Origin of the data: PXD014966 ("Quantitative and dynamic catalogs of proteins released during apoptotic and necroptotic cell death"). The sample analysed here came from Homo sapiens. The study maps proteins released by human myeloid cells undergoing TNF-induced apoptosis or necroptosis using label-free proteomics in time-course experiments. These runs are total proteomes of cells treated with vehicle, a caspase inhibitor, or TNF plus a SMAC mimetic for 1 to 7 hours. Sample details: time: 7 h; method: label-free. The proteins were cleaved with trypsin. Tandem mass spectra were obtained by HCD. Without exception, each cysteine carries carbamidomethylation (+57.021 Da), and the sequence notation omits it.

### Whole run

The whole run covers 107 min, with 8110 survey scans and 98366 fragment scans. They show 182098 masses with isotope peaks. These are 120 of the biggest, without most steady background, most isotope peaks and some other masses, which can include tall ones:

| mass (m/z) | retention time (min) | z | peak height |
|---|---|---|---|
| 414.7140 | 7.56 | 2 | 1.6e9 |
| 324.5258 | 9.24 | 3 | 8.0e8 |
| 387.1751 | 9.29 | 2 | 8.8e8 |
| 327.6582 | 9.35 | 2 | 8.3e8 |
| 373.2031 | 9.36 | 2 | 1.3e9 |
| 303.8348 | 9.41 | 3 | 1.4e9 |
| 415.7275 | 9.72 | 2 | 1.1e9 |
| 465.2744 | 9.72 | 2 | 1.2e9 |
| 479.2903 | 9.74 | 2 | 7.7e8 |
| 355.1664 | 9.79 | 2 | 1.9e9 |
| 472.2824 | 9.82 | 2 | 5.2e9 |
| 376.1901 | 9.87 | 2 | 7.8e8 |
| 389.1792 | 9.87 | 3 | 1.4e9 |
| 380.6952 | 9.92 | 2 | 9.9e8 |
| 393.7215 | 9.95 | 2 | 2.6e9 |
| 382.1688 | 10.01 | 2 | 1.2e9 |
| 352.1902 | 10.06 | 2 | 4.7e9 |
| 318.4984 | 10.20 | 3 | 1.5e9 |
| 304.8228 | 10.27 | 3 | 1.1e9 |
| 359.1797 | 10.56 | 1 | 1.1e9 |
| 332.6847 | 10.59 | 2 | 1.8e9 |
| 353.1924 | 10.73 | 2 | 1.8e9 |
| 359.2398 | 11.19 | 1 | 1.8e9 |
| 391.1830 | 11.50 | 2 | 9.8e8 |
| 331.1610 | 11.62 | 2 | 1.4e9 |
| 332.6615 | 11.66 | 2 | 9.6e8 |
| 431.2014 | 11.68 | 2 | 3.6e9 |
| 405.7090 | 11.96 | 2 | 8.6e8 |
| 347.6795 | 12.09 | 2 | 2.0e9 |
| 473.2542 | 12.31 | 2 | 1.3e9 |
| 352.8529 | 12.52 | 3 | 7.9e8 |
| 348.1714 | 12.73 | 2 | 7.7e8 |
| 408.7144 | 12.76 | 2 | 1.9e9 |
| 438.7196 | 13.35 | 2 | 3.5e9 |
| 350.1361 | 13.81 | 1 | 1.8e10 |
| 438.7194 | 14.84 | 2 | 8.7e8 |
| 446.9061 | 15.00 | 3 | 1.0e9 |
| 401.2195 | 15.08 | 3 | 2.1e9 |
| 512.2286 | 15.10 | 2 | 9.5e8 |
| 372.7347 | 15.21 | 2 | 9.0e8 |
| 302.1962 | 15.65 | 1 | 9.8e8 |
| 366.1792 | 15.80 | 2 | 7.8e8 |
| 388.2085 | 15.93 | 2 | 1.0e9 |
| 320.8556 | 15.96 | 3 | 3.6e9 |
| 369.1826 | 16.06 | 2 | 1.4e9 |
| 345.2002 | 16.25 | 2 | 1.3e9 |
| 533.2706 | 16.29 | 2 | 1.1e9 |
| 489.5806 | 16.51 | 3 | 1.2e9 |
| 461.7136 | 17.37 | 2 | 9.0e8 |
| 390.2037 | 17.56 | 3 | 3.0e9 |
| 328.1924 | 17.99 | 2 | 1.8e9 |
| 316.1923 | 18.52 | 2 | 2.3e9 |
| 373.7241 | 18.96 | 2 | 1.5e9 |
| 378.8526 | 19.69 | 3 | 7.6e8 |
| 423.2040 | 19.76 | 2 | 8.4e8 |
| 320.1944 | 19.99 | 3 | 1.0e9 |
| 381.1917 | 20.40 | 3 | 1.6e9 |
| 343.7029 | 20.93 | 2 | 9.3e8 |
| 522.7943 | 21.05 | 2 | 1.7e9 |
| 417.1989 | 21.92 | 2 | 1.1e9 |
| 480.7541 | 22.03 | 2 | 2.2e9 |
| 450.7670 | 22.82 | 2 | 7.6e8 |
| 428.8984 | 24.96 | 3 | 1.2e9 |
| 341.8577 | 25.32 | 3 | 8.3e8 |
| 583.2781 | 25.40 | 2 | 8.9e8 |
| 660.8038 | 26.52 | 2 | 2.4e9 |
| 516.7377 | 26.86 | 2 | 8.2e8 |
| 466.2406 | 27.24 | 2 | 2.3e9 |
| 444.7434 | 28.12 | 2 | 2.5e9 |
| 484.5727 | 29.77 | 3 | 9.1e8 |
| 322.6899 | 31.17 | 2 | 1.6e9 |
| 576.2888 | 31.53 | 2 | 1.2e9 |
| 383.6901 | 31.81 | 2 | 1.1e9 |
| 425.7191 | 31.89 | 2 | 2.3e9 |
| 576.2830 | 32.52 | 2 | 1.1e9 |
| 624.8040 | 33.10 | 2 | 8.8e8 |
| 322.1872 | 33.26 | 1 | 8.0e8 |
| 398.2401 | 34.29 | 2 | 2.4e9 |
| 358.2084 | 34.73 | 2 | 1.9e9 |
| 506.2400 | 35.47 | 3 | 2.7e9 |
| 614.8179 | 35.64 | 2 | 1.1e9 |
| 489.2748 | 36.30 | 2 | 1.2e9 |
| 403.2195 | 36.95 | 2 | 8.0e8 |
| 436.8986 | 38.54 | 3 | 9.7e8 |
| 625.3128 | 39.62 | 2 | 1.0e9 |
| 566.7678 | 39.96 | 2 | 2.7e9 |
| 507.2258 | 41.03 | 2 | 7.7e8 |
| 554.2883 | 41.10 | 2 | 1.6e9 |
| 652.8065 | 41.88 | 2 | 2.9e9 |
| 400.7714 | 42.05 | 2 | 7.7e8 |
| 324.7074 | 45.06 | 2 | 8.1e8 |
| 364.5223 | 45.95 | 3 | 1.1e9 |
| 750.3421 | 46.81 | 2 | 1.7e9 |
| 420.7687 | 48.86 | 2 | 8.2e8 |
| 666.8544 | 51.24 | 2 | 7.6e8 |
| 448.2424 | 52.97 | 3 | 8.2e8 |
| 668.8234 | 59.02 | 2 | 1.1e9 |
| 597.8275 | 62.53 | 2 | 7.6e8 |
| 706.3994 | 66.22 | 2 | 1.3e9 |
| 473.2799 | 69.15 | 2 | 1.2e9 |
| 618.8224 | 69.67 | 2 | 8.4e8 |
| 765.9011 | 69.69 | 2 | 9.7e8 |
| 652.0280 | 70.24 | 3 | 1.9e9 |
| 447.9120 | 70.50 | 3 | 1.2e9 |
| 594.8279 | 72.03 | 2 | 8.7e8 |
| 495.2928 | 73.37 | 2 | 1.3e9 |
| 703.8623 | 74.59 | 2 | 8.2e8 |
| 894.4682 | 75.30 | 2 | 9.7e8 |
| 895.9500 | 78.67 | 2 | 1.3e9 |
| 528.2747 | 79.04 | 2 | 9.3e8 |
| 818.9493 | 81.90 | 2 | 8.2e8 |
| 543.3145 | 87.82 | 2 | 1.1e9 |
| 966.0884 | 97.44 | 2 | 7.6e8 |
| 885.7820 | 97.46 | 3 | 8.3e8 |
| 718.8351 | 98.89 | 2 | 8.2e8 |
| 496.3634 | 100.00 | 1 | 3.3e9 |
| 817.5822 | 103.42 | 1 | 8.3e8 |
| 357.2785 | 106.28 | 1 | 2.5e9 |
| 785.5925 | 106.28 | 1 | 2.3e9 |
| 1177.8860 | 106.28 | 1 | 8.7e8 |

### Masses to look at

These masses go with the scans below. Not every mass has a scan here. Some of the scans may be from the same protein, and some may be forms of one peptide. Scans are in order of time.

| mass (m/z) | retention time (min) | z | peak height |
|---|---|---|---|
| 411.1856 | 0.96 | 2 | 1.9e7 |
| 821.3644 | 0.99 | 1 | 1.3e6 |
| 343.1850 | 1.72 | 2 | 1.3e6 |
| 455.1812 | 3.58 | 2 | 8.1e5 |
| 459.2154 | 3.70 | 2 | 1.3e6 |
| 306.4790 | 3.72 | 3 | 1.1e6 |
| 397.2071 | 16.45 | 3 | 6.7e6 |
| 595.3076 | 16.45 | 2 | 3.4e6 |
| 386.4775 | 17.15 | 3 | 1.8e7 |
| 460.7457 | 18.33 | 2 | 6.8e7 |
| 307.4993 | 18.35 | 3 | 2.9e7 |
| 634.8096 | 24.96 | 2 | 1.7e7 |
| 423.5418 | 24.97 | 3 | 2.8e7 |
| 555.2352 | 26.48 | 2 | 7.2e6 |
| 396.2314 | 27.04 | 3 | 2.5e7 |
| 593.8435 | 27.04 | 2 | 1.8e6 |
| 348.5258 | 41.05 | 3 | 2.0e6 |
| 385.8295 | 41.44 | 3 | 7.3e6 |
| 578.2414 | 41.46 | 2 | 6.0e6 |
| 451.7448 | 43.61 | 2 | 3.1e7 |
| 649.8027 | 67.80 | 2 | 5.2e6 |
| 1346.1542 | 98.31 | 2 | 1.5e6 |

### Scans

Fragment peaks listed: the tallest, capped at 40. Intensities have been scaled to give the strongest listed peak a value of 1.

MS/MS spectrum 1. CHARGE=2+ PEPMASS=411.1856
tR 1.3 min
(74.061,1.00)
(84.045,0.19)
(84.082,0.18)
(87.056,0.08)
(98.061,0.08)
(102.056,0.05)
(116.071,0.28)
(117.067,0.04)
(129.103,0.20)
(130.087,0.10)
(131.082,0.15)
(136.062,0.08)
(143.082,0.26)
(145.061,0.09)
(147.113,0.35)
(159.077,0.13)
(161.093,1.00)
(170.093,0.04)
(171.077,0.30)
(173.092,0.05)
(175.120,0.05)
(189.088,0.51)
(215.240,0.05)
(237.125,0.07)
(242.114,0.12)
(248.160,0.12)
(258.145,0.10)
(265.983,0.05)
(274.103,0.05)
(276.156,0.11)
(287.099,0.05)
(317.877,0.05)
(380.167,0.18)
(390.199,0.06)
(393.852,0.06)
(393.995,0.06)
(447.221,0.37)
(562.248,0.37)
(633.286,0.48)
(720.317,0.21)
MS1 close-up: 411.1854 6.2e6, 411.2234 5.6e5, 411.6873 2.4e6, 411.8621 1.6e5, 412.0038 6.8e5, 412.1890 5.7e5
What each peak is:
* 147.113 = y1
* 276.156 = y2
* 390.199 = y3
* 447.221 = y4
* 562.248 = y5
* 633.286 = y6
* 720.317 = y7
* 189.088 = b2
* 129.103 = y1-H2O
* 130.087 = y1-NH3
* 258.145 = y2-H2O
* 171.077 = b2-H2O
* 242.114 = b3-H2O
* 74.061 = a1
* 161.093 = a2
* 131.082 = internal SA-CO
* 159.077 = internal SA
* 274.103 = internal SAD
* 287.099 = internal DGN
* 84.045 = imm. E-H2O
* 84.082 = imm. K-NH3
* 87.056 = imm. N
* 102.056 = imm. E
Match: TSADGNEK
Posterior probability: 99%
Close rivals: none
Protein: 14-3-3 protein gamma (YWHAG, P61981)

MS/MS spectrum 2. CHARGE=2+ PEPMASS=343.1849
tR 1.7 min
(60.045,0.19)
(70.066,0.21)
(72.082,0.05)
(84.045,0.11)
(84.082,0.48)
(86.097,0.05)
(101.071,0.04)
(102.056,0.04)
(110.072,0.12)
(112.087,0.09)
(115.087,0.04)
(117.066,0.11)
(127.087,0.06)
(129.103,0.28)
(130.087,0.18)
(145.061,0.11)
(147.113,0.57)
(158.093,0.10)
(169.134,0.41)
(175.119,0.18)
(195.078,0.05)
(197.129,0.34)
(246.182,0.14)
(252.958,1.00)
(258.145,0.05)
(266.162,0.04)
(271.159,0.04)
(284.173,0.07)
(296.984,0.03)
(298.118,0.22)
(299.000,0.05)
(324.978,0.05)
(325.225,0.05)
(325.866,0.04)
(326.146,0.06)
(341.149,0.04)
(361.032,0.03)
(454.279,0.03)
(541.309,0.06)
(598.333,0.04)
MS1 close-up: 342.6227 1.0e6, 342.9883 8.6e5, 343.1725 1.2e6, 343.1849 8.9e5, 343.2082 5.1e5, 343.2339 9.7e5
What each peak is:
* 147.113 = y1
* 284.173 = y2
* 454.279 = y4
* 541.309 = y5
* 271.159 = y5^2
* 598.333 = y6
* 145.061 = b2
* 129.103 = y1-H2O
* 130.087 = y1-NH3
* 266.162 = y2-H2O
* 60.045 = a1
* 117.066 = a2
* 258.145 = internal SAV
* 72.082 = imm. V
* 84.082 = imm. K-NH3
* 110.072 = imm. H
Match: SGSAVHK
Posterior probability: 99%
Close rivals: none
Protein: U3 small nucleolar RNA-associated protein 4 homolog (UTP4, Q969X6)

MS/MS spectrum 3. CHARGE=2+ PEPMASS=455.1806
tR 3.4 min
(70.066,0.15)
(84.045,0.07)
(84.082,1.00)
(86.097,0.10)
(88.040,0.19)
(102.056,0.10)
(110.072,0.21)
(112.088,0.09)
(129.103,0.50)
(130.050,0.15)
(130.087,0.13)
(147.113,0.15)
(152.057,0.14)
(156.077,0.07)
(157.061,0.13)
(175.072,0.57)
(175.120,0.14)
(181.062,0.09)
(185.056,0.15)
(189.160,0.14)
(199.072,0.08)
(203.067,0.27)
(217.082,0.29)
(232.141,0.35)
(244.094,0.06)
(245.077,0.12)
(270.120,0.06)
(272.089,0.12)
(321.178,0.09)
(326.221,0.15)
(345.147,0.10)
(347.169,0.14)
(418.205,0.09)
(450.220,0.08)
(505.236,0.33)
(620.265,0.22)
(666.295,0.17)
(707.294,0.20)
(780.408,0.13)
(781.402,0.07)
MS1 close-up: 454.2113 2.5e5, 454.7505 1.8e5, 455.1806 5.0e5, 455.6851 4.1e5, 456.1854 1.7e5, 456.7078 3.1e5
What each peak is:
* 175.120 = y1
* 232.141 = y2
* 347.169 = y3
* 418.205 = y4
* 505.236 = y5
* 620.265 = y6
* 707.294 = y7
* 203.067 = b2
* 345.147 = y7-H2O^2
* 185.056 = b2-H2O
* 272.089 = b3-H2O
* 88.040 = a1
* 175.072 = a2
* 244.094 = internal ADG
* 112.088 = imm. R-NH3
Match: DSSDSADGR
Posterior probability: 99%
Close rivals: none
Protein: Cleavage and polyadenylation specificity factor subunit 7 (CPSF7, Q8N684)

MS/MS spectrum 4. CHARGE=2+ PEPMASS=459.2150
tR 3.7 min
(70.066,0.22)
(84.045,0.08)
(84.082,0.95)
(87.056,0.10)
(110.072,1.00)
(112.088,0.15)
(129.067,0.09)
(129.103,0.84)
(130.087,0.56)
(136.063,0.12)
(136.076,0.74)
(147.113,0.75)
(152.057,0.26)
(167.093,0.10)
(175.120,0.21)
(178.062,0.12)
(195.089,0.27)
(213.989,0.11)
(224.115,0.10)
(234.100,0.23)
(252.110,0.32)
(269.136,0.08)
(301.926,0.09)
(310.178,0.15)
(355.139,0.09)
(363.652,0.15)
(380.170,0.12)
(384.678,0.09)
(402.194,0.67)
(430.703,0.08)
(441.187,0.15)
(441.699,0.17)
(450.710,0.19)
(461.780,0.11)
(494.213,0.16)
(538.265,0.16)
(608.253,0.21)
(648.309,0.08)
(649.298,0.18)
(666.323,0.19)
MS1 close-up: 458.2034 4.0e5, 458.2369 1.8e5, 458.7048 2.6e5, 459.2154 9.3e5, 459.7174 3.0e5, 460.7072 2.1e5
What each peak is:
* 147.113 = y1
* 310.178 = y2
* 538.265 = y4
* 666.323 = y5
* 402.194 = y6^2
* 430.703 = y7^2
* 252.110 = b3
* 380.170 = b4
* 494.213 = b5
* 608.253 = b6
* 129.103 = y1-H2O
* 130.087 = y1-NH3
* 649.298 = y5-NH3
* 234.100 = b3-H2O
* 87.056 = a2
* 224.115 = a3
* 167.093 = internal GH-CO
* 195.089 = internal GH
* 84.045 = imm. Q-NH3
* 84.082 = imm. K-NH3
* 110.072 = imm. H
* 136.076 = imm. Y
Match: GGHQNNYK
Posterior probability: 90%
Close rivals: none

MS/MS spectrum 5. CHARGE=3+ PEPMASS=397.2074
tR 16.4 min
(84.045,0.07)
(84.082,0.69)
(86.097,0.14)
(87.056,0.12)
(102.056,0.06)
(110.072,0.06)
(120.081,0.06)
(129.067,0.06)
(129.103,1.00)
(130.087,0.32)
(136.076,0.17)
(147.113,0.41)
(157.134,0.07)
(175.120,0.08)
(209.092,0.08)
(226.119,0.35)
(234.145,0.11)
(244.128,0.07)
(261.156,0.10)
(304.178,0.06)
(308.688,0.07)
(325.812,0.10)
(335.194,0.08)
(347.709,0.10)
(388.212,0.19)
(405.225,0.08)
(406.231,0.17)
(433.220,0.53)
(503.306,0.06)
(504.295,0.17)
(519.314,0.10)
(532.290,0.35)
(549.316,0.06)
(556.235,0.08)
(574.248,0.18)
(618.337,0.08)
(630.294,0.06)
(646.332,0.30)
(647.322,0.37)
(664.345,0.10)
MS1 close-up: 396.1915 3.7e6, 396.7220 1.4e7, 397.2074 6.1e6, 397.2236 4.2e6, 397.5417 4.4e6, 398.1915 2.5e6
What each peak is:
* 147.113 = y1
* 234.145 = y2
* 335.194 = y3
* 406.231 = y4
* 519.314 = y5
* 308.688 = y6^2
* 574.248 = b6
* 129.103 = y1-H2O
* 130.087 = y1-NH3
* 556.235 = b6-H2O
* 84.045 = imm. E-H2O
* 84.082 = imm. K-NH3
* 86.097 = imm. L/I
* 102.056 = imm. E
Match: KEGSDGPLATSK
Posterior probability: 99%
Close rivals: none
Protein: Signal recognition particle receptor subunit alpha (SRPRA, P08240)

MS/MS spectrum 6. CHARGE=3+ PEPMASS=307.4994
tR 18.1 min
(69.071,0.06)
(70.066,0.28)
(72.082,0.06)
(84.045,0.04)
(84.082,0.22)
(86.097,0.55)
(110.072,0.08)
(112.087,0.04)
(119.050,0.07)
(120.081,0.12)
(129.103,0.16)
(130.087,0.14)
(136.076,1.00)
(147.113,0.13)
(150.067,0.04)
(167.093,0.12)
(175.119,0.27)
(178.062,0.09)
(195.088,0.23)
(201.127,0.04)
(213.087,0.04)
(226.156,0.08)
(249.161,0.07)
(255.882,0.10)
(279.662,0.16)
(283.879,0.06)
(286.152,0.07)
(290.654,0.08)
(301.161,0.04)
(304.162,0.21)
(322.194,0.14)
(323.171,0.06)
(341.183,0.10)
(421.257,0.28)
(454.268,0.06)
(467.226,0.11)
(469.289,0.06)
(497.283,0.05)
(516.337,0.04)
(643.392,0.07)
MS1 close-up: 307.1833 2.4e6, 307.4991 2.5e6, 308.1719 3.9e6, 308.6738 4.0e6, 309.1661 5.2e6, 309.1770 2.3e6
What each peak is:
* 175.119 = y1
* 304.162 = y2
* 467.226 = y3
* 226.156 = b2
* 341.183 = b3
* 454.268 = b4
* 286.152 = y2-H2O
* 323.171 = b3-H2O
* 213.087 = internal PD
* 70.066 = imm. P
* 84.045 = imm. E-H2O
* 84.082 = imm. K-NH3
* 86.097 = imm. L/I
* 112.087 = imm. R-NH3
* 136.076 = imm. Y
Match: KPDIYER
Posterior probability: 98%
Close rivals: none
Protein: DNA replication licensing factor MCM4 (MCM4, P33991)

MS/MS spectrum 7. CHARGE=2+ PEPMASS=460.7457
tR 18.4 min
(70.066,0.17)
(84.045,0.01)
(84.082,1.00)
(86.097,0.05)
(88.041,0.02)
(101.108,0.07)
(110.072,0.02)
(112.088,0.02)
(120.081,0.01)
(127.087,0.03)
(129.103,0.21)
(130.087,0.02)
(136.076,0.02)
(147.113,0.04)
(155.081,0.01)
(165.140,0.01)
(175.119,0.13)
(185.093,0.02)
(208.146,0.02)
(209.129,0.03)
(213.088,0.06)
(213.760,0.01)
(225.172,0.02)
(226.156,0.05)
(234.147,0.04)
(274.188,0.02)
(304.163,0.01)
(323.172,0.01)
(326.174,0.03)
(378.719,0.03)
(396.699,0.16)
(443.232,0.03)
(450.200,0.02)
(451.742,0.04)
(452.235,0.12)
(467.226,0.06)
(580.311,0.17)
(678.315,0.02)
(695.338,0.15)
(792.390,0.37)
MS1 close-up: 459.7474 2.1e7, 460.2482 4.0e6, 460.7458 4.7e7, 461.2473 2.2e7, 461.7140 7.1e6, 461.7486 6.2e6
Same neutral mass as scan 6, at another charge and at about the same time. The peaks in common include scan 6's b2, y1, y2 and y3.
What each peak is:
* 175.119 = y1
* 304.163 = y2
* 467.226 = y3
* 580.311 = y4
* 695.338 = y5
* 792.390 = y6
* 396.699 = y6^2
* 226.156 = b2
* 450.200 = y3-NH3
* 678.315 = y5-NH3
* 208.146 = b2-H2O
* 209.129 = b2-NH3
* 323.172 = b3-H2O
* 101.108 = a1
* 451.742 = precursor-H2O^2
* 452.235 = precursor-NH3^2
* 185.093 = internal PD-CO
* 213.088 = internal PD
* 326.174 = internal PDI
* 70.066 = imm. P
* 84.045 = imm. E-H2O
* 84.082 = imm. K-NH3
* 86.097 = imm. L/I
* 88.041 = imm. D
* 112.088 = imm. R-NH3
* 136.076 = imm. Y
Match: KPDIYER
Posterior probability: 99%
Close rivals: none
Protein: DNA replication licensing factor MCM4 (MCM4, P33991)

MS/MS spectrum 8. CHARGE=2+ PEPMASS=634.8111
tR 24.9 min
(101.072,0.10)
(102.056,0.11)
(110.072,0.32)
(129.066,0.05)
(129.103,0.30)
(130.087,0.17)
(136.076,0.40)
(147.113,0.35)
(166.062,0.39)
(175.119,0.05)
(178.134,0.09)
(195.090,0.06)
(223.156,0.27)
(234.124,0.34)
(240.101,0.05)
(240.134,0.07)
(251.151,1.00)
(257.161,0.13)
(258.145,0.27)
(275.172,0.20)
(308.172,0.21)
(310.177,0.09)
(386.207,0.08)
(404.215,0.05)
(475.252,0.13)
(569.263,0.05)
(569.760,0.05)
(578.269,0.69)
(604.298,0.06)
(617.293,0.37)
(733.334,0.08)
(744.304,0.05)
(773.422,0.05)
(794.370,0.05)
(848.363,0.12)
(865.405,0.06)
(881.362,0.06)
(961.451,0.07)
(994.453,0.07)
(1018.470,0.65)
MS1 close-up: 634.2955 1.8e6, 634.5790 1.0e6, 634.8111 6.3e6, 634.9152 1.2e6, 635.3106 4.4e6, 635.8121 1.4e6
What each peak is:
* 147.113 = y1
* 275.172 = y2
* 404.215 = y3
* 475.252 = y4
* 604.298 = y5
* 733.334 = y6
* 848.363 = y7
* 961.451 = y8
* 1018.470 = y9
* 578.269 = y10^2
* 251.151 = b2
* 308.172 = b3
* 794.370 = b7
* 865.405 = b8
* 994.453 = b9
* 129.103 = y1-H2O
* 130.087 = y1-NH3
* 257.161 = y2-H2O
* 258.145 = y2-NH3
* 386.207 = y3-H2O
* 569.263 = y10-H2O^2
* 569.760 = y10-NH3^2
* 223.156 = a2
* 195.090 = internal HG
* 101.072 = imm. Q
* 102.056 = imm. E
* 110.072 = imm. H
Match: LHGLDEEAEQK
Posterior probability: 99%
Close rivals: none
Protein: DNA replication licensing factor MCM4 (MCM4, P33991)

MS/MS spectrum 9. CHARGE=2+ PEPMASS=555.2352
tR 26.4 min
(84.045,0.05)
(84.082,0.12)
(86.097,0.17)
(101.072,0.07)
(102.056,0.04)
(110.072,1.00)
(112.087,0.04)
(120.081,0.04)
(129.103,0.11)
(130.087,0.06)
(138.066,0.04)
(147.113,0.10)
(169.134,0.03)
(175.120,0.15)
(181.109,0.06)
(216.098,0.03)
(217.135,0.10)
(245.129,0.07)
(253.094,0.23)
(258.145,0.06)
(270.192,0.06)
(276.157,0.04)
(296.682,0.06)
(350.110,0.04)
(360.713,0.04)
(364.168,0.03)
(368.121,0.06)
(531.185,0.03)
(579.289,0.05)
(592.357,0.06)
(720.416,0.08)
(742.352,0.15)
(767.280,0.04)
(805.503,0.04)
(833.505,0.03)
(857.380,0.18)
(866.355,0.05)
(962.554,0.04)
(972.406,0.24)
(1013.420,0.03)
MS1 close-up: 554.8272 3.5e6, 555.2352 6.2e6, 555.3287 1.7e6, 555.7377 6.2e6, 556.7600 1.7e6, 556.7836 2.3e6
What each peak is:
* 175.120 = y1
* 579.289 = y4
* 742.352 = y5
* 857.380 = y6
* 972.406 = y7
* 253.094 = b2
* 368.121 = b3
* 531.185 = b4
* 350.110 = b3-H2O
* 84.045 = imm. E-H2O
* 101.072 = imm. Q
* 102.056 = imm. E
* 110.072 = imm. H
* 112.087 = imm. R-NH3
* 120.081 = imm. F
Match: HDDYFQER
Posterior probability: 99%
Close rivals: none
Protein: Cleavage and polyadenylation specificity factor subunit 7 (CPSF7, Q8N684)

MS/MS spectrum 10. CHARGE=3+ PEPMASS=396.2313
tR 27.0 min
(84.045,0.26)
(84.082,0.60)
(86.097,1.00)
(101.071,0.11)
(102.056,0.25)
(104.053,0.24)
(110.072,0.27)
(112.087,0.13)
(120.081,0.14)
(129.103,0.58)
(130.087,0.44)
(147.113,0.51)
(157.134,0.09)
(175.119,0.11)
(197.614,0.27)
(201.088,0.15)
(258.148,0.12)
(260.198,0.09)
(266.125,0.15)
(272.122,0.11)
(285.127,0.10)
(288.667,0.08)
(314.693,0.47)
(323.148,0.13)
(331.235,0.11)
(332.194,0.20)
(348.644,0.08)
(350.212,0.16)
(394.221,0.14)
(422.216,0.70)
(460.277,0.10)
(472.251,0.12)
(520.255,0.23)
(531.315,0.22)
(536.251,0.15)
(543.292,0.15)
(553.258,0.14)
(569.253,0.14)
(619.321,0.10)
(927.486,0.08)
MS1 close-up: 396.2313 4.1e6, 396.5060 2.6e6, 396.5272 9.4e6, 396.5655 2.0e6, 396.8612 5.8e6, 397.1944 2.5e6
What each peak is:
* 147.113 = y1
* 260.198 = y2
* 331.235 = y3
* 460.277 = y4
* 531.315 = y5
* 543.292 = b4
* 927.486 = b8
* 129.103 = y1-H2O
* 130.087 = y1-NH3
* 84.045 = imm. E-H2O
* 84.082 = imm. K-NH3
* 86.097 = imm. L/I
* 102.056 = imm. E
* 112.087 = imm. R-NH3
Match: RKEELAEALK
Posterior probability: 99%
Close rivals: none
Protein: DNA replication licensing factor MCM4 (MCM4, P33991)

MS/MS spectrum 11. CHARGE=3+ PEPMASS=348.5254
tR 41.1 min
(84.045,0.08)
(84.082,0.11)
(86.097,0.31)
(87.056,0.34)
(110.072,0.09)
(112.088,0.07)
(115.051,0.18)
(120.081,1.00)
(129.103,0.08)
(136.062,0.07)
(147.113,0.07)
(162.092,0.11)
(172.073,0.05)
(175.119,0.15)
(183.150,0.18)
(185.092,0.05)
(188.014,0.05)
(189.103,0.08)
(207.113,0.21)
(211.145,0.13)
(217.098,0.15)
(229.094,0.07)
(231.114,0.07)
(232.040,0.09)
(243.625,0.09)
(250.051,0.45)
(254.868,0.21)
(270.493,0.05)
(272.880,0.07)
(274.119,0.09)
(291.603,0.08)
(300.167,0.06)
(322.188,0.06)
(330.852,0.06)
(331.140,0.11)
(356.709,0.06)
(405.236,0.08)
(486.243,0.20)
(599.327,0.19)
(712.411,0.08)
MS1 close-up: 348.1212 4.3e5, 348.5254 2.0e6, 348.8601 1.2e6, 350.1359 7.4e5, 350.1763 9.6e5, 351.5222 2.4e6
What each peak is:
* 175.119 = y1
* 486.243 = y4
* 243.625 = y4^2
* 599.327 = y5
* 300.167 = y5^2
* 712.411 = y6
* 356.709 = y6^2
* 405.236 = y7^2
* 270.493 = y7^3
* 217.098 = b2-H2O
* 207.113 = a2
* 183.150 = internal PL-CO
* 185.092 = internal SP
* 211.145 = internal PL
* 86.097 = imm. L/I
* 110.072 = imm. H
* 112.088 = imm. R-NH3
* 120.081 = imm. F
Match: FSPLLHSSR
Posterior probability: 99%
Close rivals: none
Protein: Leucine-rich repeat-containing protein 41 (LRRC41, Q15345)

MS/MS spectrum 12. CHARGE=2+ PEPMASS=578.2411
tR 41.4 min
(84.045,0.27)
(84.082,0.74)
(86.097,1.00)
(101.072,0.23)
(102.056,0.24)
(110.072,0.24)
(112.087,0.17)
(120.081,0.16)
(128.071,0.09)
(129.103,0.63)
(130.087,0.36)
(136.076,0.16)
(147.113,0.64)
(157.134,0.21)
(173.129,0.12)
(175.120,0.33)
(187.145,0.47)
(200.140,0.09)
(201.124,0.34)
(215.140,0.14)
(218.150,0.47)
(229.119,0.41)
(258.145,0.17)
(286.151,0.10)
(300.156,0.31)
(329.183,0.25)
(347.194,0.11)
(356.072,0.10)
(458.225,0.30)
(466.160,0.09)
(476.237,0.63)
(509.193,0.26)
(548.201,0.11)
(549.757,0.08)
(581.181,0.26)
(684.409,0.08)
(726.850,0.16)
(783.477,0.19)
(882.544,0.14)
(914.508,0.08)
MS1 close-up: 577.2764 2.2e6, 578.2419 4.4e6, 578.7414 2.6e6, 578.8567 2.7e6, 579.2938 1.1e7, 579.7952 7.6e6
What each peak is:
* 147.113 = y1
* 218.150 = y2
* 347.194 = y3
* 476.237 = y4
* 229.119 = b2
* 300.156 = b3
* 581.181 = b5
* 129.103 = y1-H2O
* 130.087 = y1-NH3
* 200.140 = y2-H2O
* 329.183 = y3-H2O
* 458.225 = y4-H2O
* 201.124 = a2
* 84.045 = imm. E-H2O
* 84.082 = imm. K-NH3
* 86.097 = imm. L/I
* 102.056 = imm. E
Match: VEAIDVEEAK plus an iron(III) ion in place of three protons (+52.911 Da), site not determined
Posterior probability: 90%
Close rivals: none
Protein: DNA replication licensing factor MCM4 (MCM4, P33991)

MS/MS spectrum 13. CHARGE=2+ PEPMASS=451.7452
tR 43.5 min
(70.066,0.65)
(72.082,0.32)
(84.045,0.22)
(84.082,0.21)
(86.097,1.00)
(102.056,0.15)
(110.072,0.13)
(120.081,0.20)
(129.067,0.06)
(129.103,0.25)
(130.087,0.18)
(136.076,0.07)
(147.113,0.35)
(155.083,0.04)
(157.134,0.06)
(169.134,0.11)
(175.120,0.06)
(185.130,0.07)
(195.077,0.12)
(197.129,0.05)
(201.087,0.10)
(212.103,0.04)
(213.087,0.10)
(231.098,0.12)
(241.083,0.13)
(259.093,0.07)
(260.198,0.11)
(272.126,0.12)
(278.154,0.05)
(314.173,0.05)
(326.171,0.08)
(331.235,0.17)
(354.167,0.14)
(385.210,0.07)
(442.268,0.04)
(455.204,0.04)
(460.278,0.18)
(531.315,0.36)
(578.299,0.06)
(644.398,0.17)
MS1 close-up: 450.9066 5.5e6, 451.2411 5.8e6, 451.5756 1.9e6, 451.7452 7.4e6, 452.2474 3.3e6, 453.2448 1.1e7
Compared with scan 10, this peptide measures about 284.20 Da lighter. Shared peaks include scan 10's y1, y2, y3, y4 and y5. Moved by the same mass: scan 10's b4 to 259.093 (b2 here).
What each peak is:
* 147.113 = y1
* 260.198 = y2
* 331.235 = y3
* 460.278 = y4
* 531.315 = y5
* 644.398 = y6
* 259.093 = b2
* 129.103 = y1-H2O
* 130.087 = y1-NH3
* 442.268 = y4-H2O
* 241.083 = b2-H2O
* 354.167 = b3-H2O
* 102.056 = a1
* 231.098 = a2
* 157.134 = internal LA-CO
* 185.130 = internal LA
* 201.087 = internal AE
* 272.126 = internal AEA
* 314.173 = internal ELA
* 385.210 = internal LAEA
* 84.045 = imm. E-H2O
* 84.082 = imm. K-NH3
* 86.097 = imm. L/I
Match: EELAEALK
Posterior probability: 99%
Close rivals: none
Protein: DNA replication licensing factor MCM4 (MCM4, P33991)

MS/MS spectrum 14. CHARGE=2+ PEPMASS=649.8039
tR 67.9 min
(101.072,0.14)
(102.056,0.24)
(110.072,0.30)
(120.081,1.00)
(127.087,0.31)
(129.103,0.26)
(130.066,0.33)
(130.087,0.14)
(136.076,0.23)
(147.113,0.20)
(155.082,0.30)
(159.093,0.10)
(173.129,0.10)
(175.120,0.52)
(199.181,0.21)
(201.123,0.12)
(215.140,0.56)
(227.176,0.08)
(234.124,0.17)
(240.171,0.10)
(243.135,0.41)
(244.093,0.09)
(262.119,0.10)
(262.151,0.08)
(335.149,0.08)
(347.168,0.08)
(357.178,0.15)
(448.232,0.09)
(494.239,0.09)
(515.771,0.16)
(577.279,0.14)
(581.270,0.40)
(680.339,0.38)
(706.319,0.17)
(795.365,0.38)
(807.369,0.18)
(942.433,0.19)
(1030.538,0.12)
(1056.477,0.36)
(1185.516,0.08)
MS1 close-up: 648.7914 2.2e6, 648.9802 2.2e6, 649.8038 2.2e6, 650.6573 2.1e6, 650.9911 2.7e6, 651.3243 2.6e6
What each peak is:
* 175.120 = y1
* 347.168 = y3
* 494.239 = y4
* 581.270 = y5
* 680.339 = y6
* 795.365 = y7
* 942.433 = y8
* 1056.477 = y9
* 1185.516 = y10
* 243.135 = b2
* 357.178 = b3
* 215.140 = a2
* 234.124 = internal NF-CO
* 244.093 = internal EN
* 262.119 = internal NF
* 102.056 = imm. E
* 120.081 = imm. F
Match: IENFDVSFGDR
Posterior probability: 99%
Close rivals: none
Protein: ATP-binding cassette sub-family F member 3 (ABCF3, Q9NUQ8)

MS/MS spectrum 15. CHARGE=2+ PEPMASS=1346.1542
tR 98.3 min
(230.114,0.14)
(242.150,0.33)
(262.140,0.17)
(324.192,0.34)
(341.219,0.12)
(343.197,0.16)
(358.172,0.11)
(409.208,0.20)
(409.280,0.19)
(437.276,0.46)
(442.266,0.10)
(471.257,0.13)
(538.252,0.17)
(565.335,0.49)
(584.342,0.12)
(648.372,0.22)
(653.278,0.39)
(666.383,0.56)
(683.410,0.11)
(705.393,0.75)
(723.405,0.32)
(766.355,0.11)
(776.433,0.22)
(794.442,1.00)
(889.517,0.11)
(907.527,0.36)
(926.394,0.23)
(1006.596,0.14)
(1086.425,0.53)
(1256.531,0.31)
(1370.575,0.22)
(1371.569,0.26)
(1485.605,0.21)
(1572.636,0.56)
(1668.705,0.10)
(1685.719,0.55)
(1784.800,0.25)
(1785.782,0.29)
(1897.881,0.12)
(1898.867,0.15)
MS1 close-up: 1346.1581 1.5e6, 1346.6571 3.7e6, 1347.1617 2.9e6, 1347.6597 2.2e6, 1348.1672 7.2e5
What each peak is:
* 262.140 = y2
* 409.208 = y3
* 538.252 = y4
* 653.278 = y5
* 926.394 = y7
* 1086.425 = y8
* 1256.531 = y10
* 1370.575 = y11
* 1485.605 = y12
* 1572.636 = y13
* 1685.719 = y14
* 1784.800 = y15
* 1897.881 = y16
* 324.192 = b3
* 437.276 = b4
* 565.335 = b5
* 666.383 = b6
* 723.405 = b7
* 794.442 = b8
* 907.527 = b9
* 1006.596 = b10
* 1668.705 = y14-NH3
* 648.372 = b6-H2O
* 705.393 = b7-H2O
* 776.433 = b8-H2O
* 889.517 = b9-H2O
* 409.280 = a4
* 230.114 = internal QT
* 242.150 = internal LQ
* 341.219 = internal VLQ
* 343.197 = internal LQT
* 358.172 = internal QTGA
* 442.266 = internal VLQT
* 1371.569 = y11 M+1
Match: [-17.0265]-QLVLQTGALVLSDNGICCIDEFDK
Posterior probability: 99%
Close rivals: none
Protein: DNA replication licensing factor MCM4 (MCM4, P33991)

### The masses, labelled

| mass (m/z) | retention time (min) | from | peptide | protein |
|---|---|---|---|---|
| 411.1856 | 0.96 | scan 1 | TSADGNEK | YWHAG |
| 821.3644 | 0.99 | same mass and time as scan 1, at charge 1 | TSADGNEK | YWHAG |
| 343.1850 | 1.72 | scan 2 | SGSAVHK | UTP4 |
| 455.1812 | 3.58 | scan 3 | DSSDSADGR | CPSF7 |
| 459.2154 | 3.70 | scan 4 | GGHQNNYK | - |
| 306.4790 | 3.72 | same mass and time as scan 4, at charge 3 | GGHQNNYK | - |
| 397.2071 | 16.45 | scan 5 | KEGSDGPLATSK | SRPRA |
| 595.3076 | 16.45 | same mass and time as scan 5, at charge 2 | KEGSDGPLATSK | SRPRA |
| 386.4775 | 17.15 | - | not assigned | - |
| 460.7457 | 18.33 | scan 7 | KPDIYER | MCM4 |
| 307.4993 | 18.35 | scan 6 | KPDIYER | MCM4 |
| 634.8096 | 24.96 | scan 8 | LHGLDEEAEQK | MCM4 |
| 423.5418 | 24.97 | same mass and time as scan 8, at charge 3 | LHGLDEEAEQK | MCM4 |
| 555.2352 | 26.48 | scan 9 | HDDYFQER | CPSF7 |
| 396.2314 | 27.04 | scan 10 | RKEELAEALK | MCM4 |
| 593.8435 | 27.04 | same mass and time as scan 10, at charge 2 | RKEELAEALK | MCM4 |
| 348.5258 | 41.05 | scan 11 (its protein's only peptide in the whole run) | FSPLLHSSR | LRRC41 (rests on one peptide) |
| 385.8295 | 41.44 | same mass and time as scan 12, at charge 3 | VEAIDVEEAK with an iron(III) ion in place of three protons (+52.911 Da); the site is not settled | MCM4 |
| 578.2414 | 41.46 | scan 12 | VEAIDVEEAK plus an iron(III) ion in place of three protons (+52.911 Da), site not determined | MCM4 |
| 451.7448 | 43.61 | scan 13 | EELAEALK | MCM4 |
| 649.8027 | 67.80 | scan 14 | IENFDVSFGDR | ABCF3 |
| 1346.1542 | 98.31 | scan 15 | [-17.0265]-QLVLQTGALVLSDNGICCIDEFDK | MCM4 |

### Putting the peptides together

- Scans 3 and 9: 2 peptides of Cleavage and polyadenylation specificity factor subunit 7 (CPSF7, Q8N684). These scans cover residues 193-201 and 448-455 of its 471 residues.
- Scans 6, 7, 8, 10, 12, 13 and 15: 6 peptides of DNA replication licensing factor MCM4 (MCM4, P33991). These scans cover residues 429-439, 455-461, 555-578, 753-762 and 797-806 of its 863 residues.